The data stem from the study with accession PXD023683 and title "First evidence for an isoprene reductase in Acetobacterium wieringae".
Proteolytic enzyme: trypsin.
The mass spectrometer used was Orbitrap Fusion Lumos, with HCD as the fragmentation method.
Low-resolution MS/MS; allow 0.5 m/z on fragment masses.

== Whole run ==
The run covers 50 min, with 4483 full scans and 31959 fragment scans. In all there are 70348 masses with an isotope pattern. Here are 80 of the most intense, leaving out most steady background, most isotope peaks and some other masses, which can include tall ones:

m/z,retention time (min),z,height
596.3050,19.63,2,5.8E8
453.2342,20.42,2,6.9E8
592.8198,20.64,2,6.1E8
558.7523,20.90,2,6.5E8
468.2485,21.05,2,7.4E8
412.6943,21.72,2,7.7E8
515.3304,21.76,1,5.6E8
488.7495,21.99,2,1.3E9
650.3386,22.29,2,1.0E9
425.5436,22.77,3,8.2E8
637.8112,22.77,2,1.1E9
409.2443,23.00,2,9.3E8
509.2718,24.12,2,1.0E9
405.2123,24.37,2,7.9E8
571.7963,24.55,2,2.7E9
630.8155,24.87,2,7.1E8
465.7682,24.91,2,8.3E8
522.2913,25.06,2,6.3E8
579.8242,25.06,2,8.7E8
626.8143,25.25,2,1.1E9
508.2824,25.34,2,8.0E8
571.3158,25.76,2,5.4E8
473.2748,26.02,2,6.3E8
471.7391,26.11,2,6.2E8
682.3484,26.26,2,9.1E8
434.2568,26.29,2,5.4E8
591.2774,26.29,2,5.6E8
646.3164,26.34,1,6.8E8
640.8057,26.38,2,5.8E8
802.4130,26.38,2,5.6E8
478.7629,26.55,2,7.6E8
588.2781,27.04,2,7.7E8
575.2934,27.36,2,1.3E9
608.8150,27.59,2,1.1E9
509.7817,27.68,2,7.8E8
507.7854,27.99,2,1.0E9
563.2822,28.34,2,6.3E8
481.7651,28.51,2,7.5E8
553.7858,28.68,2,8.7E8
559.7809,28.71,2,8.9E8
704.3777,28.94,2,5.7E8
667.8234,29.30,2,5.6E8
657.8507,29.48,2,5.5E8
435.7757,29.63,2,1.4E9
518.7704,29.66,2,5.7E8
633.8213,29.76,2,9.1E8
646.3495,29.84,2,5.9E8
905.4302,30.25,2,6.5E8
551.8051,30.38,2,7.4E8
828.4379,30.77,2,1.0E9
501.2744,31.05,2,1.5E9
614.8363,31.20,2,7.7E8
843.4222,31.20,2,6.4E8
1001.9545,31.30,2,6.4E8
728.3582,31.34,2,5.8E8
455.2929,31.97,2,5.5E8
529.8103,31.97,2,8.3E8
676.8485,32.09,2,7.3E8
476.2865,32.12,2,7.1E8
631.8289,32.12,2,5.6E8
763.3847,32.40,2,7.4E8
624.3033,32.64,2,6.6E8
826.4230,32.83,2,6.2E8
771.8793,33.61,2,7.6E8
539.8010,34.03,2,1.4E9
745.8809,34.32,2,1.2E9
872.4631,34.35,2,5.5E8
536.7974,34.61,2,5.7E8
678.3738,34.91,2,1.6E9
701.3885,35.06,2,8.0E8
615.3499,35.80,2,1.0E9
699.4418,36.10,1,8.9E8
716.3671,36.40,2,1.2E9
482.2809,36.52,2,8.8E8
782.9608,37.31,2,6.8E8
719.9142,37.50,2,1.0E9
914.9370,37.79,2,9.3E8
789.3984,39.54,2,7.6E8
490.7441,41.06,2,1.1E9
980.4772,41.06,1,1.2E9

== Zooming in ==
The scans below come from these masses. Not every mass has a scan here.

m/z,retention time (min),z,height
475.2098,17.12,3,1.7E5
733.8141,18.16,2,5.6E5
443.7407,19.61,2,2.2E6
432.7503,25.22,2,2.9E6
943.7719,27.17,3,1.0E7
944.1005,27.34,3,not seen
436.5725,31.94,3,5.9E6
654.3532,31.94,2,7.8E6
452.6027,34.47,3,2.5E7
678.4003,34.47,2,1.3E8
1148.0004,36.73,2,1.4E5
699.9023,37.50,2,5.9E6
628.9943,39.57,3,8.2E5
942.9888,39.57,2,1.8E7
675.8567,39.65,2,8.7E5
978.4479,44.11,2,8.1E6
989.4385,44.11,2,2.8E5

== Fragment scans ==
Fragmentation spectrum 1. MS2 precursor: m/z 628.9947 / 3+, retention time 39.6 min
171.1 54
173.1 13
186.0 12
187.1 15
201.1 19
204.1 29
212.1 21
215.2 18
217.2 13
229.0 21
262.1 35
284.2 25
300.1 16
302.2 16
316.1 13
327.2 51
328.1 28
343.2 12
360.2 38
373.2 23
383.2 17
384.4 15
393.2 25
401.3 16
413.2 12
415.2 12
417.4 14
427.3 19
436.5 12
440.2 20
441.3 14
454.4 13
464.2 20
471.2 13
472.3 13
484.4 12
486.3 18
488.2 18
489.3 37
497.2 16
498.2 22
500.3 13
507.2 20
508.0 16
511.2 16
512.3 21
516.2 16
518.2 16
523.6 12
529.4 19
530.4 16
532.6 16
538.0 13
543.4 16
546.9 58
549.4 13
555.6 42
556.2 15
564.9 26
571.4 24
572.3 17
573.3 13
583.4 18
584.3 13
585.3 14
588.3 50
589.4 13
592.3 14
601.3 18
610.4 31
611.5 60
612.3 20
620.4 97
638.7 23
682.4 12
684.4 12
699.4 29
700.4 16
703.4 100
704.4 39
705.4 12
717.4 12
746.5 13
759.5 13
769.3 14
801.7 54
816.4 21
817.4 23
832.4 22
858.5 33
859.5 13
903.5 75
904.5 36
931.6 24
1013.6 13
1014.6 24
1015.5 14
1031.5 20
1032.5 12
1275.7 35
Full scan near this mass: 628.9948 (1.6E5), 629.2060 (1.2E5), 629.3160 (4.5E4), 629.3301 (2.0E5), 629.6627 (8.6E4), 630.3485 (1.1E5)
Peaks accounted for:
- b2, 171.1
- y2-NH3, 187.1
- y2, 204.1
- b3, 284.2
- y4-NH3, 343.2
- y4, 360.2
- y5, 489.3
- y10++, 516.2
- y6-NH3, 571.4
- y6, 588.3
- y6 isotope, 589.4
- b6-H2O or b11++, 592.3
- b6, 610.4
- y7, 703.4
- y7 isotope, 704.4
- y15++, 801.7
- y8, 816.4
- y9, 903.5
- y9 isotope, 904.5
- y10, 1031.5
- y10 isotope, 1032.5
- y12, 1275.7
Proposed peptide: GILPNDPFQSIDVEGVGK
Match confidence: 99%
Alternative assignments: n/a

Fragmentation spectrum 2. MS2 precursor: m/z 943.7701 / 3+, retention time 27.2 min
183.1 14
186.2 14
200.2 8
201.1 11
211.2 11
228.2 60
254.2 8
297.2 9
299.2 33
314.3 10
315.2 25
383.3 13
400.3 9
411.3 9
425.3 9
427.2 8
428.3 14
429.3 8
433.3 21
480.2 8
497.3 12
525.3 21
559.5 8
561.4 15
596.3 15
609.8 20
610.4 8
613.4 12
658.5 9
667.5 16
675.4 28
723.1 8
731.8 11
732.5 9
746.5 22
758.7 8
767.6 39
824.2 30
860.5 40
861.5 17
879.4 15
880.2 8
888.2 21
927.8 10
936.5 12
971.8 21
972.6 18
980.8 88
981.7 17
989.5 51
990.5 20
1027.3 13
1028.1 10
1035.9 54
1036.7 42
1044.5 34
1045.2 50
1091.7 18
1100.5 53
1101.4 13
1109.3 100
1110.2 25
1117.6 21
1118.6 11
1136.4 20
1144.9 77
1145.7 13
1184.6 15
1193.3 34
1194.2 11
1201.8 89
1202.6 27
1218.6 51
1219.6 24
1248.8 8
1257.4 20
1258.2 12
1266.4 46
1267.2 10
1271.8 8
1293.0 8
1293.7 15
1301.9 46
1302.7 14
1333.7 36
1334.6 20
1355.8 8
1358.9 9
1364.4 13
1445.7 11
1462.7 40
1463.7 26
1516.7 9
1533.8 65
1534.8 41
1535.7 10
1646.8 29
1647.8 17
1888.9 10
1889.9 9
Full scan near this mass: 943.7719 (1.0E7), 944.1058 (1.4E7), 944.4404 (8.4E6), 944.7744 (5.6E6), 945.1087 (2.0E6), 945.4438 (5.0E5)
Peaks accounted for:
- a2, 200.2
- b2-NH3, 211.2
- b2, 228.2
- b3, 299.2
- a4, 400.3
- b4-NH3, 411.3
- b4, 428.3
- y4, 433.3
- b5-NH3, 525.3
- y10++, 559.5
- y5, 561.4
- b6-NH3, 596.3
- b6, 613.4
- y12++, 667.5
- y6, 675.4
- y13++, 731.8
- y7, 746.5
- y14-H2O++, 758.7
- y14++, 767.6
- y15++, 824.2
- y8, 860.5
- y8 isotope, 861.5
- y16++, 888.2
- y18++, 980.8
- y9, 989.5
- y9 isotope, 990.5
- y19++, 1044.5
- y20++, 1109.3
- y10, 1117.6
- y10 isotope, 1118.6
- y21++, 1144.9
- y22++, 1201.8
- y11, 1218.6
- y11 isotope, 1219.6
- y23++, 1266.4
- y24++, 1301.9
- y12, 1333.7
- y12 isotope, 1334.6
- y25++, 1358.9
- y13-NH3, 1445.7
- y13, 1462.7
- y13 isotope, 1463.7
- y14-NH3, 1516.7
- y14, 1533.8
- y14 isotope, 1534.8
- y15, 1646.8
- y15 isotope, 1647.8
- y17, 1888.9
- y17 isotope, 1889.9
Proposed peptide: LNAENAEQANQLAEDTKENANQGNSR
Match confidence: 99%
Alternative assignments: n/a

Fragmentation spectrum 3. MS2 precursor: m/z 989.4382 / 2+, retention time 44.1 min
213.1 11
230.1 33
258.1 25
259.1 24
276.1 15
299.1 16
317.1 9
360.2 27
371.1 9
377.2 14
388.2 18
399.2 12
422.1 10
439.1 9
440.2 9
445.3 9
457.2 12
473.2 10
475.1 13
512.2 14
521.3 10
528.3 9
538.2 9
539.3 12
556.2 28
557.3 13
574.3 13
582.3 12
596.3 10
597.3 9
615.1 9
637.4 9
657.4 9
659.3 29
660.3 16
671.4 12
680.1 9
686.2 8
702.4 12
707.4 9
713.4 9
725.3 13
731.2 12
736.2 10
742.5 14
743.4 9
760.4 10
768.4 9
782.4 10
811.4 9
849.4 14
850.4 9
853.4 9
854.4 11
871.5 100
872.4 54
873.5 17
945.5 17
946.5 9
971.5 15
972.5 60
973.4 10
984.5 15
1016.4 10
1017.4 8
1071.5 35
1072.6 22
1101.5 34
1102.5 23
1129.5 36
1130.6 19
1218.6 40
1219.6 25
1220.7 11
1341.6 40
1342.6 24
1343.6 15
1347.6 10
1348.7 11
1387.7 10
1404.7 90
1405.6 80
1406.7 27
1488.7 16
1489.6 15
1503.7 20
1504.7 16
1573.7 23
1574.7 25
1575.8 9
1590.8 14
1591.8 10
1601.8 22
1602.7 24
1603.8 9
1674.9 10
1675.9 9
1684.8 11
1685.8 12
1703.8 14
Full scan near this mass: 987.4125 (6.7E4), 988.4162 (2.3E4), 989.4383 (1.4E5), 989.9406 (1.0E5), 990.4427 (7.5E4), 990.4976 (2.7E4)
Peaks accounted for:
- y2-H2O, 258.1
- y2, 276.1
- a4 or y3-NH3, 360.2
- b4-NH3, 371.1
- y3, 377.2
- b4, 388.2
- b5-H2O, 457.2
- b5, 475.1
- b6-H2O, 556.2
- b6, 574.3
- y5, 637.4
- b8, 760.4
- y7-H2O, 853.4
- y7-NH3, 854.4
- y7, 871.5
- y7 isotope, 872.4
- y8, 984.5
- y9, 1071.5
- y9 isotope, 1072.6
- y10, 1218.6
- y10 isotope, 1219.6
- b13, 1341.6
- b13 isotope, 1342.6
- y11, 1347.6
- y12-NH3, 1387.7
- y12, 1404.7
- y12 isotope, 1405.6
- b14, 1488.7
- b14 isotope, 1489.6
- y13, 1503.7
- y13 isotope, 1504.7
- y14-NH3 or a15, 1573.7
- y14, 1590.8
- y14 isotope, 1591.8
- b15, 1601.8
- b15 isotope, 1602.7
- a16, 1674.9
- b16-H2O, 1684.8
Proposed peptide: SANDSVGEFSIPDFLTQE with a sodium ion in place of a proton (+21.982 Da) (unlocalised)
Match confidence: 90%
Alternative assignments: n/a

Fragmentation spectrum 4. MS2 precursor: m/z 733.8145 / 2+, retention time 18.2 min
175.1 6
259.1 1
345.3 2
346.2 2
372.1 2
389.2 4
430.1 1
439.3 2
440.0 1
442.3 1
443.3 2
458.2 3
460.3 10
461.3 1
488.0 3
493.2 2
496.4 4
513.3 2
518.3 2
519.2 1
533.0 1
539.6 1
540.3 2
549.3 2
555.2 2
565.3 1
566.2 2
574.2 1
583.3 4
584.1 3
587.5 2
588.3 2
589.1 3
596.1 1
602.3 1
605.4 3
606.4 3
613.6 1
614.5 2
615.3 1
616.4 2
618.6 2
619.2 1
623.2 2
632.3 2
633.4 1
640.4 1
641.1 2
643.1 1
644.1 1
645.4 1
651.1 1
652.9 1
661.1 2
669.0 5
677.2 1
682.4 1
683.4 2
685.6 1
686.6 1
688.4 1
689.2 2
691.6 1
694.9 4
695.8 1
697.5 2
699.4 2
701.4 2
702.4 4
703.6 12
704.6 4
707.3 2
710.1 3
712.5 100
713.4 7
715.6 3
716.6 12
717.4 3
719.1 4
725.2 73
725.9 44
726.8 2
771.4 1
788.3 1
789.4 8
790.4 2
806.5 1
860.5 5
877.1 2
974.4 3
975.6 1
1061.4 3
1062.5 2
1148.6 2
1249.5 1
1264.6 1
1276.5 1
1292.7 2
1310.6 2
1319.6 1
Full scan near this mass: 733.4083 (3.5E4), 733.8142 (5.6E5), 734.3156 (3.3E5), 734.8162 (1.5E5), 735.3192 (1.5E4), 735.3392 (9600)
Peaks accounted for:
- y1, 175.1
- b4, 389.2
- y8++, 439.3
- b5-H2O, 458.2
- y3, 460.3
- y3 isotope, 461.3
- y9++, 496.4
- y11++, 583.3
- y13++, 669.0
- y6-NH3, 702.4
- prec-H2O++, 725.2
- y7-NH3, 789.4
- y7-NH3 isotope, 790.4
- y8-NH3, 860.5
- y9-NH3, 974.4
- y10-NH3, 1061.4
- y10-NH3 isotope, 1062.5
- y11-NH3, 1148.6
- b13, 1292.7
Proposed peptide: (carb)-SGNSSNASSGDRER
Match confidence: 90%
Alternative assignments: n/a

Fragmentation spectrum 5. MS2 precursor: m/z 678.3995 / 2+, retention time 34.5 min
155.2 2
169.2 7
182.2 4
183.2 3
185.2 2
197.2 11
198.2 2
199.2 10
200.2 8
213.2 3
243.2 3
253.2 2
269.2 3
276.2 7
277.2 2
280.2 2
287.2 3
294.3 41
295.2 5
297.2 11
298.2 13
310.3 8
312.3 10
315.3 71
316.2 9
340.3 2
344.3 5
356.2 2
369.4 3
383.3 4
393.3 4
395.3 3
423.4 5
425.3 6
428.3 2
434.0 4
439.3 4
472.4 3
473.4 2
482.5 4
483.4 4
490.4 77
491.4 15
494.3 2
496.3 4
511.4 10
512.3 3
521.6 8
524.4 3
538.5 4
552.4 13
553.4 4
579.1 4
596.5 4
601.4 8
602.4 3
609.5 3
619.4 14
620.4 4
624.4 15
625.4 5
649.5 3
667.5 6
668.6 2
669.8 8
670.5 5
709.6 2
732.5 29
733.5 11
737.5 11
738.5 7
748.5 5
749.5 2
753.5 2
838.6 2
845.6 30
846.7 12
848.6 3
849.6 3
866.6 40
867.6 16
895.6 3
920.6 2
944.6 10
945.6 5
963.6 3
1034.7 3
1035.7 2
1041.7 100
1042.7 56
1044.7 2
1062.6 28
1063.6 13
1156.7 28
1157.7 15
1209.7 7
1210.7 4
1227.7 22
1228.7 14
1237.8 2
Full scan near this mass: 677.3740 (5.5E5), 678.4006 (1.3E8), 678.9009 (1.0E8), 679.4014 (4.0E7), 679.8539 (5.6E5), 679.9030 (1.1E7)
Peaks accounted for:
- b2-H2O, 182.2
- y2-H2O, 276.2
- a3, 287.2
- y2, 294.3
- b3-H2O, 297.2
- b3-NH3, 298.2
- b3, 315.3
- y3, 393.3
- b4-NH3, 395.3
- y4-H2O, 472.4
- a5, 483.4
- y4, 490.4
- y4 isotope, 491.4
- b5-NH3, 494.3
- b5, 511.4
- b5 isotope, 512.3
- y5-H2O, 601.4
- y5, 619.4
- y5 isotope, 620.4
- b6, 624.4
- b6 isotope, 625.4
- y6, 732.5
- y6 isotope, 733.5
- b7, 737.5
- a8, 838.6
- y7, 845.6
- y7 isotope, 846.7
- b8-H2O, 848.6
- b8-NH3, 849.6
- b8, 866.6
- b8 isotope, 867.6
- y8, 944.6
- b9, 963.6
- a10, 1034.7
- y9, 1041.7
- y9 isotope, 1042.7
- b10-H2O, 1044.7
- b10, 1062.6
- b10 isotope, 1063.6
- y10, 1156.7
- y10 isotope, 1157.7
- y11, 1227.7
- y11 isotope, 1228.7
Proposed peptide: KADPVILEPVFK
Match confidence: 99%
Alternative assignments: n/a

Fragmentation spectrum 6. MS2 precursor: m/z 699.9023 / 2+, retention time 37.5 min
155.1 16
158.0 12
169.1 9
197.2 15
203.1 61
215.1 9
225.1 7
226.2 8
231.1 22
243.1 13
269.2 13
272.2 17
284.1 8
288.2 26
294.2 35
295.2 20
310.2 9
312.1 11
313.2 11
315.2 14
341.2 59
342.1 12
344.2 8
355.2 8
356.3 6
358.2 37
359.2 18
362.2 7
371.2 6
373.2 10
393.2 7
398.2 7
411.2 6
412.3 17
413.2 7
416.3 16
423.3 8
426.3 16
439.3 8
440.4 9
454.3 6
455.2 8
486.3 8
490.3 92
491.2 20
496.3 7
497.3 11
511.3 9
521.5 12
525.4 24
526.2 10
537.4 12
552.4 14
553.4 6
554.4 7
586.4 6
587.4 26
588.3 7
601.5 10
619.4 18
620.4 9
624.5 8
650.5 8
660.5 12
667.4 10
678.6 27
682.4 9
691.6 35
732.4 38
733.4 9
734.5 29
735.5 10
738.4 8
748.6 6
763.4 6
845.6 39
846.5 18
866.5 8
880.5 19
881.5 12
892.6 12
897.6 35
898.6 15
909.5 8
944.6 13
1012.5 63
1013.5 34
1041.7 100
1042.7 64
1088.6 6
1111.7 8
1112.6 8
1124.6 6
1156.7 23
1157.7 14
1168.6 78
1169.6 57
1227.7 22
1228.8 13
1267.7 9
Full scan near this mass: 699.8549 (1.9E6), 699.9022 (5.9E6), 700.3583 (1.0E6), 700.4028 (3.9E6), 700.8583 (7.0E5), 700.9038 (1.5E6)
Compared with scan 5, this peptide measures about 43.01 Da heavier. Recurring here: scan 5's y4, y5, y6, y7, y8, y9, y10 and y11. Shifted by that mass: that scan's b3 to 358.2, b5 to 554.4, b6 to 667.4, b8 to 909.5.
Peaks accounted for:
- a2, 215.1
- b2-H2O, 225.1
- b2-NH3, 226.2
- b2, 243.1
- y2, 294.2
- b3-NH3, 341.2
- b3, 358.2
- y3, 393.2
- y7++, 423.3
- b4, 455.2
- y4, 490.3
- y4 isotope, 491.2
- y9++, 521.5
- b5-NH3, 537.4
- b5, 554.4
- y5, 619.4
- y5 isotope, 620.4
- b6, 667.4
- y6, 732.4
- y6 isotope, 733.4
- b7-NH3, 763.4
- y7, 845.6
- y7 isotope, 846.5
- b8-NH3, 892.6
- b8, 909.5
- y8, 944.6
- y9, 1041.7
- y9 isotope, 1042.7
- b10-NH3, 1088.6
- y10, 1156.7
- y10 isotope, 1157.7
- y11, 1227.7
- y11 isotope, 1228.8
Proposed peptide: (carb)-KADPVILEPVFK
Match confidence: 90%
Alternative assignments: n/a

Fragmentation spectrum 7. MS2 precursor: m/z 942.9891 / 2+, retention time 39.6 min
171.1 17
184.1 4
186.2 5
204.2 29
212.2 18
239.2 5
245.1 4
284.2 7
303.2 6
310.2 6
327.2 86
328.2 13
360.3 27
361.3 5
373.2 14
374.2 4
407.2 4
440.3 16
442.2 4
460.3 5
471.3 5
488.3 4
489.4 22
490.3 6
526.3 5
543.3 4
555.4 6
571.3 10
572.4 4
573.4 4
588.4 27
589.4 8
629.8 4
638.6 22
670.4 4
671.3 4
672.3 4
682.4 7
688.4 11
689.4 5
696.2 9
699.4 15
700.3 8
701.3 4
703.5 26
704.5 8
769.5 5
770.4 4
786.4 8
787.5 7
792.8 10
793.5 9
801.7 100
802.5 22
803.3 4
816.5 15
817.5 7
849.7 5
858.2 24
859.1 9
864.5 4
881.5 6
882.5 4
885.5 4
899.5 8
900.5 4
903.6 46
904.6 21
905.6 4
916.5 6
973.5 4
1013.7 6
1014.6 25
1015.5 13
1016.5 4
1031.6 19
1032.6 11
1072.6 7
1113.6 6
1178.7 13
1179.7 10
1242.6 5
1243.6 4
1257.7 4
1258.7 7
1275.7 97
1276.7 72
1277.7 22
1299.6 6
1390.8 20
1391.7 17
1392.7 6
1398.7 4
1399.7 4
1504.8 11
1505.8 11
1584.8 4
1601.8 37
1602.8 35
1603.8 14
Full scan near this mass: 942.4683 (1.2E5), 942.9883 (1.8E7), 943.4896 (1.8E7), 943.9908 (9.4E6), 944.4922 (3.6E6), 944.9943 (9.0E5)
The same neutral mass as scan 1, in a different charge state and at about the same time. The peaks in common include that scan's y5, y6, y7, y8, y9, y10, y12 and y15++.
Peaks accounted for:
- b2, 171.1
- y2-H2O, 186.2
- y2, 204.2
- b3, 284.2
- y3, 303.2
- y4, 360.3
- y4 isotope, 361.3
- y5-H2O, 471.3
- y5, 489.4
- y5 isotope, 490.3
- y6-NH3, 571.3
- y6-NH3 isotope, 572.4
- y6, 588.4
- y6 isotope, 589.4
- y12++, 638.6
- y13++, 696.2
- y7, 703.5
- y7 isotope, 704.5
- y15++, 801.7
- y8, 816.5
- y8 isotope, 817.5
- y16++, 858.2
- y9-H2O, 885.5
- y9, 903.6
- y9 isotope, 904.6
- y10-H2O, 1013.7
- y10-NH3, 1014.6
- y10-NH3 isotope, 1015.5
- y10, 1031.6
- y10 isotope, 1032.6
- y11, 1178.7
- y11 isotope, 1179.7
- y12-H2O, 1257.7
- y12-NH3, 1258.7
- y12, 1275.7
- y12 isotope, 1276.7
- y13, 1390.8
- y13 isotope, 1391.7
- y14, 1504.8
- y14 isotope, 1505.8
- y15-NH3, 1584.8
- y15, 1601.8
- y15 isotope, 1602.8
Proposed peptide: GILPNDPFQSIDVEGVGK
Match confidence: 99%
Alternative assignments: n/a

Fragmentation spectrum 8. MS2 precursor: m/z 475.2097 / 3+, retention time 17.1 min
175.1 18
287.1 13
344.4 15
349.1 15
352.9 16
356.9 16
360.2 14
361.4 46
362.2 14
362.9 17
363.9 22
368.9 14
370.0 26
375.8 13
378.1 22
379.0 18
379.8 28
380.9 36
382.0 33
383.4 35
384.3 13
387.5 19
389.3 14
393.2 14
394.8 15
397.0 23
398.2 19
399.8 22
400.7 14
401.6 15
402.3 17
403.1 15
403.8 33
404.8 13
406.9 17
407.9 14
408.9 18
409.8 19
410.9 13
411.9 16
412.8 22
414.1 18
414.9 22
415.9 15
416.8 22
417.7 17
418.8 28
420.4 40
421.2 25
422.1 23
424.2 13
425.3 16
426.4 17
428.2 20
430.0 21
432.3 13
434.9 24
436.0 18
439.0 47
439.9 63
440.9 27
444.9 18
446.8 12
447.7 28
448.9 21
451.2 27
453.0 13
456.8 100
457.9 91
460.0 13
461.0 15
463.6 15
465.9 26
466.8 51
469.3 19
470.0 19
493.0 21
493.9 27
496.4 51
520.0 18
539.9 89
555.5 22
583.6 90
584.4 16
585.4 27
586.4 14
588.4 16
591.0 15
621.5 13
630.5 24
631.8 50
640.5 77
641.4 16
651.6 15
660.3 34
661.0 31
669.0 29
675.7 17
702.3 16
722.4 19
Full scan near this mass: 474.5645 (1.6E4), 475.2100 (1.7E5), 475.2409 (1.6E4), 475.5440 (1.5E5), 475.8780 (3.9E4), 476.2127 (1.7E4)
Relative to scan 4, the neutral mass is about 43.01 Da lighter. The peaks in common include scan 4's y1, y9++, y11++ and y13++.
Peaks accounted for:
- y1, 175.1
- y7++, 403.8
- b10++, 425.3
- y9++, 496.4
- y10++, 539.9
- y11++, 583.6
- y12++, 640.5
- y13++, 669.0
Proposed peptide: SGNSSNASSGDRER
Match confidence: 99%
Alternative assignments: n/a

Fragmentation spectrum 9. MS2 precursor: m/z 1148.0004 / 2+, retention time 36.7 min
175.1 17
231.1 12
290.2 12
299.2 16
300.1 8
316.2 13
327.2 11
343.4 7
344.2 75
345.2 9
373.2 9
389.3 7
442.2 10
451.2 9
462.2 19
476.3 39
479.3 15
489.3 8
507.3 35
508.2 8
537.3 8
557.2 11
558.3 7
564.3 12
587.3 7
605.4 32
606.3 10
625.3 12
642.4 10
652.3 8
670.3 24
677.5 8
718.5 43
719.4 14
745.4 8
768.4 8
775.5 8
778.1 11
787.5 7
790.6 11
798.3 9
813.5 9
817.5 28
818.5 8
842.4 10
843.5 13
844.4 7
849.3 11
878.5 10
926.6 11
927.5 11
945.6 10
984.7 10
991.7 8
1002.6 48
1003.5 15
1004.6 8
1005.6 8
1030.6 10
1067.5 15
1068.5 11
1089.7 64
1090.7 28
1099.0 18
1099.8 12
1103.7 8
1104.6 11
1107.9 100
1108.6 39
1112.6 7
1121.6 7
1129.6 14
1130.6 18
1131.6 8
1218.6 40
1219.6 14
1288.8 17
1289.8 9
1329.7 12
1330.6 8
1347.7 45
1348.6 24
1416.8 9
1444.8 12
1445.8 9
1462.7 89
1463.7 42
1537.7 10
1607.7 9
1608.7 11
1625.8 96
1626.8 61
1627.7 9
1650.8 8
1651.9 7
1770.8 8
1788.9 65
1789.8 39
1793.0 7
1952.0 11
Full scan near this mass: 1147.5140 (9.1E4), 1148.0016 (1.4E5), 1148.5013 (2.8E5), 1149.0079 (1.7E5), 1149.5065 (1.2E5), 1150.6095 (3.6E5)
Peaks accounted for:
- y1, 175.1
- b2, 231.1
- y2, 290.2
- a3, 316.2
- b3, 344.2
- y3, 389.3
- y4, 476.3
- a4, 479.3
- b4-H2O, 489.3
- b4, 507.3
- b4 isotope, 508.2
- y5-H2O, 587.3
- y5, 605.4
- y5 isotope, 606.3
- a5, 642.4
- b5-H2O, 652.3
- b5, 670.3
- y6, 718.5
- y6 isotope, 719.4
- y14++, 813.5
- y7, 817.5
- y7 isotope, 818.5
- y8-H2O, 927.5
- y8, 945.6
- y9, 1002.6
- y9 isotope, 1003.5
- y10, 1089.7
- y11, 1218.6
- y11 isotope, 1219.6
- y12-H2O, 1329.7
- y12, 1347.7
- y12 isotope, 1348.6
- y13, 1462.7
- y13 isotope, 1463.7
- y14-NH3, 1608.7
- y14, 1625.8
- y14 isotope, 1626.8
- y15-H2O, 1770.8
- y15, 1788.9
- y15 isotope, 1789.8
- y16, 1952.0
Proposed peptide: DDLYYYDEESGQVLESVDR
Match confidence: 99%
Alternative assignments: n/a

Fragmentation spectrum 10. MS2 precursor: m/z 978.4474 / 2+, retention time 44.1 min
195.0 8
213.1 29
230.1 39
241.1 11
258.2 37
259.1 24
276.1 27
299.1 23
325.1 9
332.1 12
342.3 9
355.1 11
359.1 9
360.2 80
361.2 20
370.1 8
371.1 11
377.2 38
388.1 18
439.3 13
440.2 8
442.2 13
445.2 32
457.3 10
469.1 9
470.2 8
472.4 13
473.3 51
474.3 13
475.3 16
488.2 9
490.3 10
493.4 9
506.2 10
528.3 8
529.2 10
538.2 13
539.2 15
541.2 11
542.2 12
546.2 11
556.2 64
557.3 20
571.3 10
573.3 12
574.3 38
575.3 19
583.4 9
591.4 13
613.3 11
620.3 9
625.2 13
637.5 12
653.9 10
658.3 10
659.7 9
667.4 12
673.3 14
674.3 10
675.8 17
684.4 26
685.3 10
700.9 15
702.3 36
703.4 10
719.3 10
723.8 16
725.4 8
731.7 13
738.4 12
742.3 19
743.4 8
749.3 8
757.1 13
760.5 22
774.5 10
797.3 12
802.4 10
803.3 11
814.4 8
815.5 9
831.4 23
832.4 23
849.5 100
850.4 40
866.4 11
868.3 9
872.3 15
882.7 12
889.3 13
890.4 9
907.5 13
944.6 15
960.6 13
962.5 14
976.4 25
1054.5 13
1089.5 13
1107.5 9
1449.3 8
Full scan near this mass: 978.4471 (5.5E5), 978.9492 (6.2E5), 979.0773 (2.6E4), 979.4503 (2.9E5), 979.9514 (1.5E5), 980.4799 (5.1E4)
Relative to scan 3, the neutral mass is about 21.98 Da lighter. Shared peaks include that scan's b4, b5, b6, b8, y2, y3 and y5. Shifted by that mass: that scan's y7 to 849.5, y8 to 962.5.
Peaks accounted for:
- y2-H2O, 258.2
- y2, 276.1
- a4 or y3-NH3, 360.2
- b4-H2O, 370.1
- b4-NH3, 371.1
- y3, 377.2
- b4, 388.1
- b5-H2O, 457.3
- y4-NH3 or y8-NH3++, 473.3
- b5, 475.3
- y4, 490.3
- a6, 546.2
- b6-H2O, 556.2
- b6, 574.3
- b6 isotope, 575.3
- b7-H2O, 613.3
- y5-NH3, 620.3
- y5, 637.5
- b8-H2O, 742.3
- b8, 760.5
- y7-H2O, 831.4
- y7, 849.5
- y7 isotope, 850.4
- b9-H2O, 889.3
- b9, 907.5
- y8, 962.5
- b10-H2O, 976.4
- b11-H2O, 1089.5
- b11, 1107.5
Proposed peptide: SANDSVGEFSIPDFLTQE
Match confidence: 99%
Alternative assignments: n/a

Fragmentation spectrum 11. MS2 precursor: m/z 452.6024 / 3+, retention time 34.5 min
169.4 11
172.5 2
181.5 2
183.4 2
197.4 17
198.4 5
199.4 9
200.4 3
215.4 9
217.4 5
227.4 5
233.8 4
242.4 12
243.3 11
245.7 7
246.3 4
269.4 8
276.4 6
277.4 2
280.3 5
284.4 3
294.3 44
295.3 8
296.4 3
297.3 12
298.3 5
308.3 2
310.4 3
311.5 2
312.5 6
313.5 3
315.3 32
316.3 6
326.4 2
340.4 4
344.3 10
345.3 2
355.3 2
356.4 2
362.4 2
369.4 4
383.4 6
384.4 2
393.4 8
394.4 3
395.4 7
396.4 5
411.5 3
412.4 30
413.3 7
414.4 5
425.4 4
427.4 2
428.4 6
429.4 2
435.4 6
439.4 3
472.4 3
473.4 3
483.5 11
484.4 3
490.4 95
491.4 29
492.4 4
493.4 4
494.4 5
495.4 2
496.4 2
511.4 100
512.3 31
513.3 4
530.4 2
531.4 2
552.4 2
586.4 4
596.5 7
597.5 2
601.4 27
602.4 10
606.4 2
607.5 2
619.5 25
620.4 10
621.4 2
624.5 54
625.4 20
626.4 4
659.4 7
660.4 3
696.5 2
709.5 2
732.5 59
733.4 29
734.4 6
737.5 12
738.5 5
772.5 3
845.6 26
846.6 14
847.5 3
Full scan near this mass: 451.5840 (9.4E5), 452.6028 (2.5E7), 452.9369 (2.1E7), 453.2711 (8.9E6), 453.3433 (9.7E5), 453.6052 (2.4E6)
Same neutral mass as scan 5, in a different charge state and at about the same time. Shared peaks include that scan's b6, b7, y2, y3, y4, y5, y6 and y7.
Peaks accounted for:
- y3++, 197.4
- y2, 294.3
- b3-H2O, 297.3
- b3, 315.3
- y3, 393.4
- b4, 412.4
- b4 isotope, 413.3
- y4, 490.4
- y4 isotope, 491.4
- b5-H2O, 493.4
- b5-NH3, 494.4
- b5-NH3 isotope, 495.4
- b5, 511.4
- b5 isotope, 512.3
- y5-H2O, 601.4
- y5, 619.5
- y5 isotope, 620.4
- b6, 624.5
- b6 isotope, 625.4
- y6, 732.5
- y6 isotope, 733.4
- b7, 737.5
- b7 isotope, 738.5
- y7, 845.6
- y7 isotope, 846.6
Proposed peptide: KADPVILEPVFK
Match confidence: 99%
Alternative assignments: n/a

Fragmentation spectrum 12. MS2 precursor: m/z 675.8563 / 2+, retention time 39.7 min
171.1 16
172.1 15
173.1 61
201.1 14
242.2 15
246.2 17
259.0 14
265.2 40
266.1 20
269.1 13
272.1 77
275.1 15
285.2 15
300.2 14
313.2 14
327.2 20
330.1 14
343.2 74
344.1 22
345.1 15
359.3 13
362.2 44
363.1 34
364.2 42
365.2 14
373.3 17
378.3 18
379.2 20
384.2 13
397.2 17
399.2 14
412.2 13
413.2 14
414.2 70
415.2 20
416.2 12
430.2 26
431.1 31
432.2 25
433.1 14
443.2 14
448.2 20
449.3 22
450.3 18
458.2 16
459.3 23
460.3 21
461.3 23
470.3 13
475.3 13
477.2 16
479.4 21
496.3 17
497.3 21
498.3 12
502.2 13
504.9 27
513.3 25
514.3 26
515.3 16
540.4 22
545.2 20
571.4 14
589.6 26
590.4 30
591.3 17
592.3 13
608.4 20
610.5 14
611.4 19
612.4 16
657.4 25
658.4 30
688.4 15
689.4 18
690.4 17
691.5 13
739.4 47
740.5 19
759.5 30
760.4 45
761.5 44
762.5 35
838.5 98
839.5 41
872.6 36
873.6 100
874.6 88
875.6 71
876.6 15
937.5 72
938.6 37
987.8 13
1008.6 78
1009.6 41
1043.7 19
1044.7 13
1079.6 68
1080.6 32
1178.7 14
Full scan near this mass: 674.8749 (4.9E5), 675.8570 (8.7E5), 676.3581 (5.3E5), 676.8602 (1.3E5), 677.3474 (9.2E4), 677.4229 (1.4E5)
Peaks accounted for:
- b1, 173.1
- b2, 272.1
- y2, 275.1
- b3, 343.2
- b4, 414.2
- b4 isotope, 415.2
- y4-H2O, 461.3
- y4, 479.4
- y9++, 504.9
- b5, 513.3
- y10++, 540.4
- y5, 608.4
- y6, 739.4
- y6 isotope, 740.5
- y7, 838.5
- y7 isotope, 839.5
- b8, 872.6
- y8, 937.5
- y8 isotope, 938.6
- y9, 1008.6
- y9 isotope, 1009.6
- y10, 1079.6
- y10 isotope, 1080.6
- y11, 1178.7
Proposed peptide: (carb)-EVAAVVMEGFKK
Match confidence: 90%
Alternative assignments: n/a

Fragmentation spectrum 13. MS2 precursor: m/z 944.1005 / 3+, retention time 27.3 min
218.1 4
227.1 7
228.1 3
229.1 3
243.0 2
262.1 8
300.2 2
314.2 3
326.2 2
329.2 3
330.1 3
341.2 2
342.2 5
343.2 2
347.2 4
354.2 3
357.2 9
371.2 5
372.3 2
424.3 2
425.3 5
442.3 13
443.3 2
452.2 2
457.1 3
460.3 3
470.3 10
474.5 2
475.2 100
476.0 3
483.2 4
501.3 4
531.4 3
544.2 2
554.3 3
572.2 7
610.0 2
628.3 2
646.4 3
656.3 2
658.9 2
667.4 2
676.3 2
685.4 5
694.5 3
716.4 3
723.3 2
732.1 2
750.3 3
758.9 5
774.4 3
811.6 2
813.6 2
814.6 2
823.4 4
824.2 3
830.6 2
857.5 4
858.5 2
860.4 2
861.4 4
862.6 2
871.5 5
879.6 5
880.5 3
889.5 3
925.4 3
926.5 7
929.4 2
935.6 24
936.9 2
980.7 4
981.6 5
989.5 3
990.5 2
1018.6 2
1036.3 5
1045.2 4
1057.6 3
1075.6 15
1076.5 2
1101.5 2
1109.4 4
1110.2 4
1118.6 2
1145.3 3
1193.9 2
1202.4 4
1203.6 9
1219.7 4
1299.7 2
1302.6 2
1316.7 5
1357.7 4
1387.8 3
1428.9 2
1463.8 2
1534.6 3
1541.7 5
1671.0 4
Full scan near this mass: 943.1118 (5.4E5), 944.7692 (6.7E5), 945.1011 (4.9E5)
Peaks accounted for:
- y2, 262.1
- y6, 676.3
- y8, 861.4
- y11, 1219.7
- y13, 1463.8
- y14, 1534.6
Proposed peptide: LNAENAEQANQLAEDTKENANQGN(deam)SR
Match confidence: 55%
Alternative assignments: LNAENAEQANQLAEDTKENAN(deam)QGNSR (prob. 30%); LNAENAEQANQLAEDTKENANQ(deam)GNSR (prob. 5%)

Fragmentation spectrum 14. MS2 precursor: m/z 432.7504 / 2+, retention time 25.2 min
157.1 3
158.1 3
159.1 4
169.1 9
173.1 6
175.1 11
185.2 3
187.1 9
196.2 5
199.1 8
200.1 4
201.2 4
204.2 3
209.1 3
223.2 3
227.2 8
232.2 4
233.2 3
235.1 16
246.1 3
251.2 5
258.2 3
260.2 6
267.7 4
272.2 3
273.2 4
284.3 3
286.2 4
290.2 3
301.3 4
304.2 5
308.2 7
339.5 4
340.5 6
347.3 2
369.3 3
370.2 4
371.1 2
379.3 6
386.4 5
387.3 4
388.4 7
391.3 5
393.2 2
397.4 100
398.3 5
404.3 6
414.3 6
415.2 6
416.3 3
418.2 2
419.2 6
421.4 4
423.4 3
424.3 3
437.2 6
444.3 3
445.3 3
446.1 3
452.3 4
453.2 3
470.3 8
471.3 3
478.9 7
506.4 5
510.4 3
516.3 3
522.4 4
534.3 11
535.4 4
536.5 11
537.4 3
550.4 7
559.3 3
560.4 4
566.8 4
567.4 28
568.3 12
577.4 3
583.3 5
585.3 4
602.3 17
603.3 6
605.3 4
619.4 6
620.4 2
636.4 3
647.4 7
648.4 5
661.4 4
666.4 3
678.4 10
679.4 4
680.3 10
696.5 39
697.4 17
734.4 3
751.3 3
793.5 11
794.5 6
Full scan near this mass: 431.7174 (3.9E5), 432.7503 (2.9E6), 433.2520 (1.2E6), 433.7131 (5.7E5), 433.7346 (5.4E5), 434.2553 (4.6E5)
Peaks accounted for:
- b2, 185.2
- y2, 260.2
- y7++, 397.4
- b4, 419.2
- y5, 583.3
- b6, 605.3
- y6, 680.3
- y7, 793.5
- y7 isotope, 794.5
Proposed peptide: AIPHEGLK
Match confidence: 30%
Alternative assignments: ALPDHALK (prob. 10%); something else (prob. 60%)

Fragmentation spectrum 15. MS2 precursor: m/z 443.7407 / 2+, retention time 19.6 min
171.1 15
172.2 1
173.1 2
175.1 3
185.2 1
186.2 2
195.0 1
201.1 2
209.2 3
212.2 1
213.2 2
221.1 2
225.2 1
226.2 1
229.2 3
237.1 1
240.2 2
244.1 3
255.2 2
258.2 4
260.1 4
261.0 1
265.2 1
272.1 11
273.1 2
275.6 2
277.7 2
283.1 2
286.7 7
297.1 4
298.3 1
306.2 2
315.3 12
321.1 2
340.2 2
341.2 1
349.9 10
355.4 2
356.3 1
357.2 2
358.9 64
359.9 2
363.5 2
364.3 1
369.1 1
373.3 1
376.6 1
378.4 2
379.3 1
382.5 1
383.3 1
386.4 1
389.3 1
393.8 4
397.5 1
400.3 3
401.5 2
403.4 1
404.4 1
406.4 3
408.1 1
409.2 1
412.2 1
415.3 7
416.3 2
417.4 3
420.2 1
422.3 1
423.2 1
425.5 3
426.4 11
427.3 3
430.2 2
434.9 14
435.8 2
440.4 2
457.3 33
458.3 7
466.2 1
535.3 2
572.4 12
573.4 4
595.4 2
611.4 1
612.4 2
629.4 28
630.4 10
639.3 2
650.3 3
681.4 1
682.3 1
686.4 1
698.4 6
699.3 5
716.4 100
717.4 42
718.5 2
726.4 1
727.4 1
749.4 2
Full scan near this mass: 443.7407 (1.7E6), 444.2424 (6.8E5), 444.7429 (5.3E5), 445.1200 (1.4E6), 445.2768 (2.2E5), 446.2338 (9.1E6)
Peaks accounted for:
- b2, 171.1
- y1, 175.1
- y4++, 229.2
- b3-H2O, 240.2
- b3, 258.2
- y2, 272.1
- y5++, 286.7
- b4-H2O, 297.1
- y6++ or b4, 315.3
- y7-H2O++, 349.9
- y7++, 358.9
- y3, 400.3
- y8++, 415.3
- prec-H2O++, 434.9
- y4, 457.3
- y4 isotope, 458.3
- y5, 572.4
- y5 isotope, 573.4
- y6-NH3, 612.4
- y6, 629.4
- y6 isotope, 630.4
- y7-H2O, 698.4
- y7, 716.4
- y7 isotope, 717.4
Proposed peptide: GLSGDGKPR
Match confidence: 99%
Alternative assignments: n/a

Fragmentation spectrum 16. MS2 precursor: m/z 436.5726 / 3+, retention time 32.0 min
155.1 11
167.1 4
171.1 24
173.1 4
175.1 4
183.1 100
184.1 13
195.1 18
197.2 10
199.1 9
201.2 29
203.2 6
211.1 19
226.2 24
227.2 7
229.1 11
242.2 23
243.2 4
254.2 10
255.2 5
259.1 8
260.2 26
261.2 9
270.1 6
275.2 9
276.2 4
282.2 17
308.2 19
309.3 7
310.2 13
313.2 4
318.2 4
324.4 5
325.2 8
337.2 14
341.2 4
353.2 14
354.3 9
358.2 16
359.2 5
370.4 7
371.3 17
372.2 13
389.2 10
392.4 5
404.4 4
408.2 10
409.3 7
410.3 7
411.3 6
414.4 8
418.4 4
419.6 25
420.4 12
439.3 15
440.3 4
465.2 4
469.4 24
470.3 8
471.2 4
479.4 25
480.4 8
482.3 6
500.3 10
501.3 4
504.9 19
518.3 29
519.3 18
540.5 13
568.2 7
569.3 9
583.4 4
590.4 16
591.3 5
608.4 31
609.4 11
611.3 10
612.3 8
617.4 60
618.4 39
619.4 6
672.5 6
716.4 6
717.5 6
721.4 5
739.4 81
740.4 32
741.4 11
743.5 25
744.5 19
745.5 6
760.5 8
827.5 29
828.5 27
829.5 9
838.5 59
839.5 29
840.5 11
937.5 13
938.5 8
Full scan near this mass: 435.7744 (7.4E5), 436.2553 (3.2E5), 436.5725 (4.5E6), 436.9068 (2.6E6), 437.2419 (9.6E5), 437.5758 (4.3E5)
Against scan 12, the neutral mass is about 43.00 Da lighter. Shared peaks include that scan's y2, y4, y5, y6, y7, y8, y9++ and y10++. Shifted by that mass: that scan's b2 to 229.1, b4 to 371.3.
Peaks accounted for:
- a2, 201.2
- b2-H2O, 211.1
- b2, 229.1
- y2, 275.2
- b3-H2O, 282.2
- b4-H2O, 353.2
- y6++, 370.4
- b4, 371.3
- y8++, 469.4
- y4, 479.4
- y4 isotope, 480.4
- y9++, 504.9
- y10++, 540.5
- b6, 569.3
- y5, 608.4
- y5 isotope, 609.4
- y6, 739.4
- y6 isotope, 740.4
- y7, 838.5
- y7 isotope, 839.5
- y8, 937.5
- y8 isotope, 938.5
Proposed peptide: EVAAVVMEGFKK
Match confidence: 99%
Alternative assignments: n/a

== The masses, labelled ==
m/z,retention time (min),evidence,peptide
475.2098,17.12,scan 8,SGNSSNASSGDRER
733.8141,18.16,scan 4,(carb)-SGNSSNASSGDRER
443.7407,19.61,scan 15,GLSGDGKPR
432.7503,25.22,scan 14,AIPHEGLK (only a guess)
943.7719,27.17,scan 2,LNAENAEQANQLAEDTKENANQGNSR
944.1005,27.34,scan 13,LNAENAEQANQLAEDTKENANQGN(deam)SR (site uncertain)
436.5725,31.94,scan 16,EVAAVVMEGFKK
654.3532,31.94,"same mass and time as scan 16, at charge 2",EVAAVVMEGFKK
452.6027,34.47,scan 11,KADPVILEPVFK
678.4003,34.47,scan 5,KADPVILEPVFK
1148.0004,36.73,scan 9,DDLYYYDEESGQVLESVDR
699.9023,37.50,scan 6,(carb)-KADPVILEPVFK
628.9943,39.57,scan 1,GILPNDPFQSIDVEGVGK
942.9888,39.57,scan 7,GILPNDPFQSIDVEGVGK
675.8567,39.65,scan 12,(carb)-EVAAVVMEGFKK
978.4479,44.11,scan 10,SANDSVGEFSIPDFLTQE
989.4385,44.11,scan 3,"SANDSVGEFSIPDFLTQE, carrying a sodium ion in place of a proton (+21.982 Da) at an undetermined site"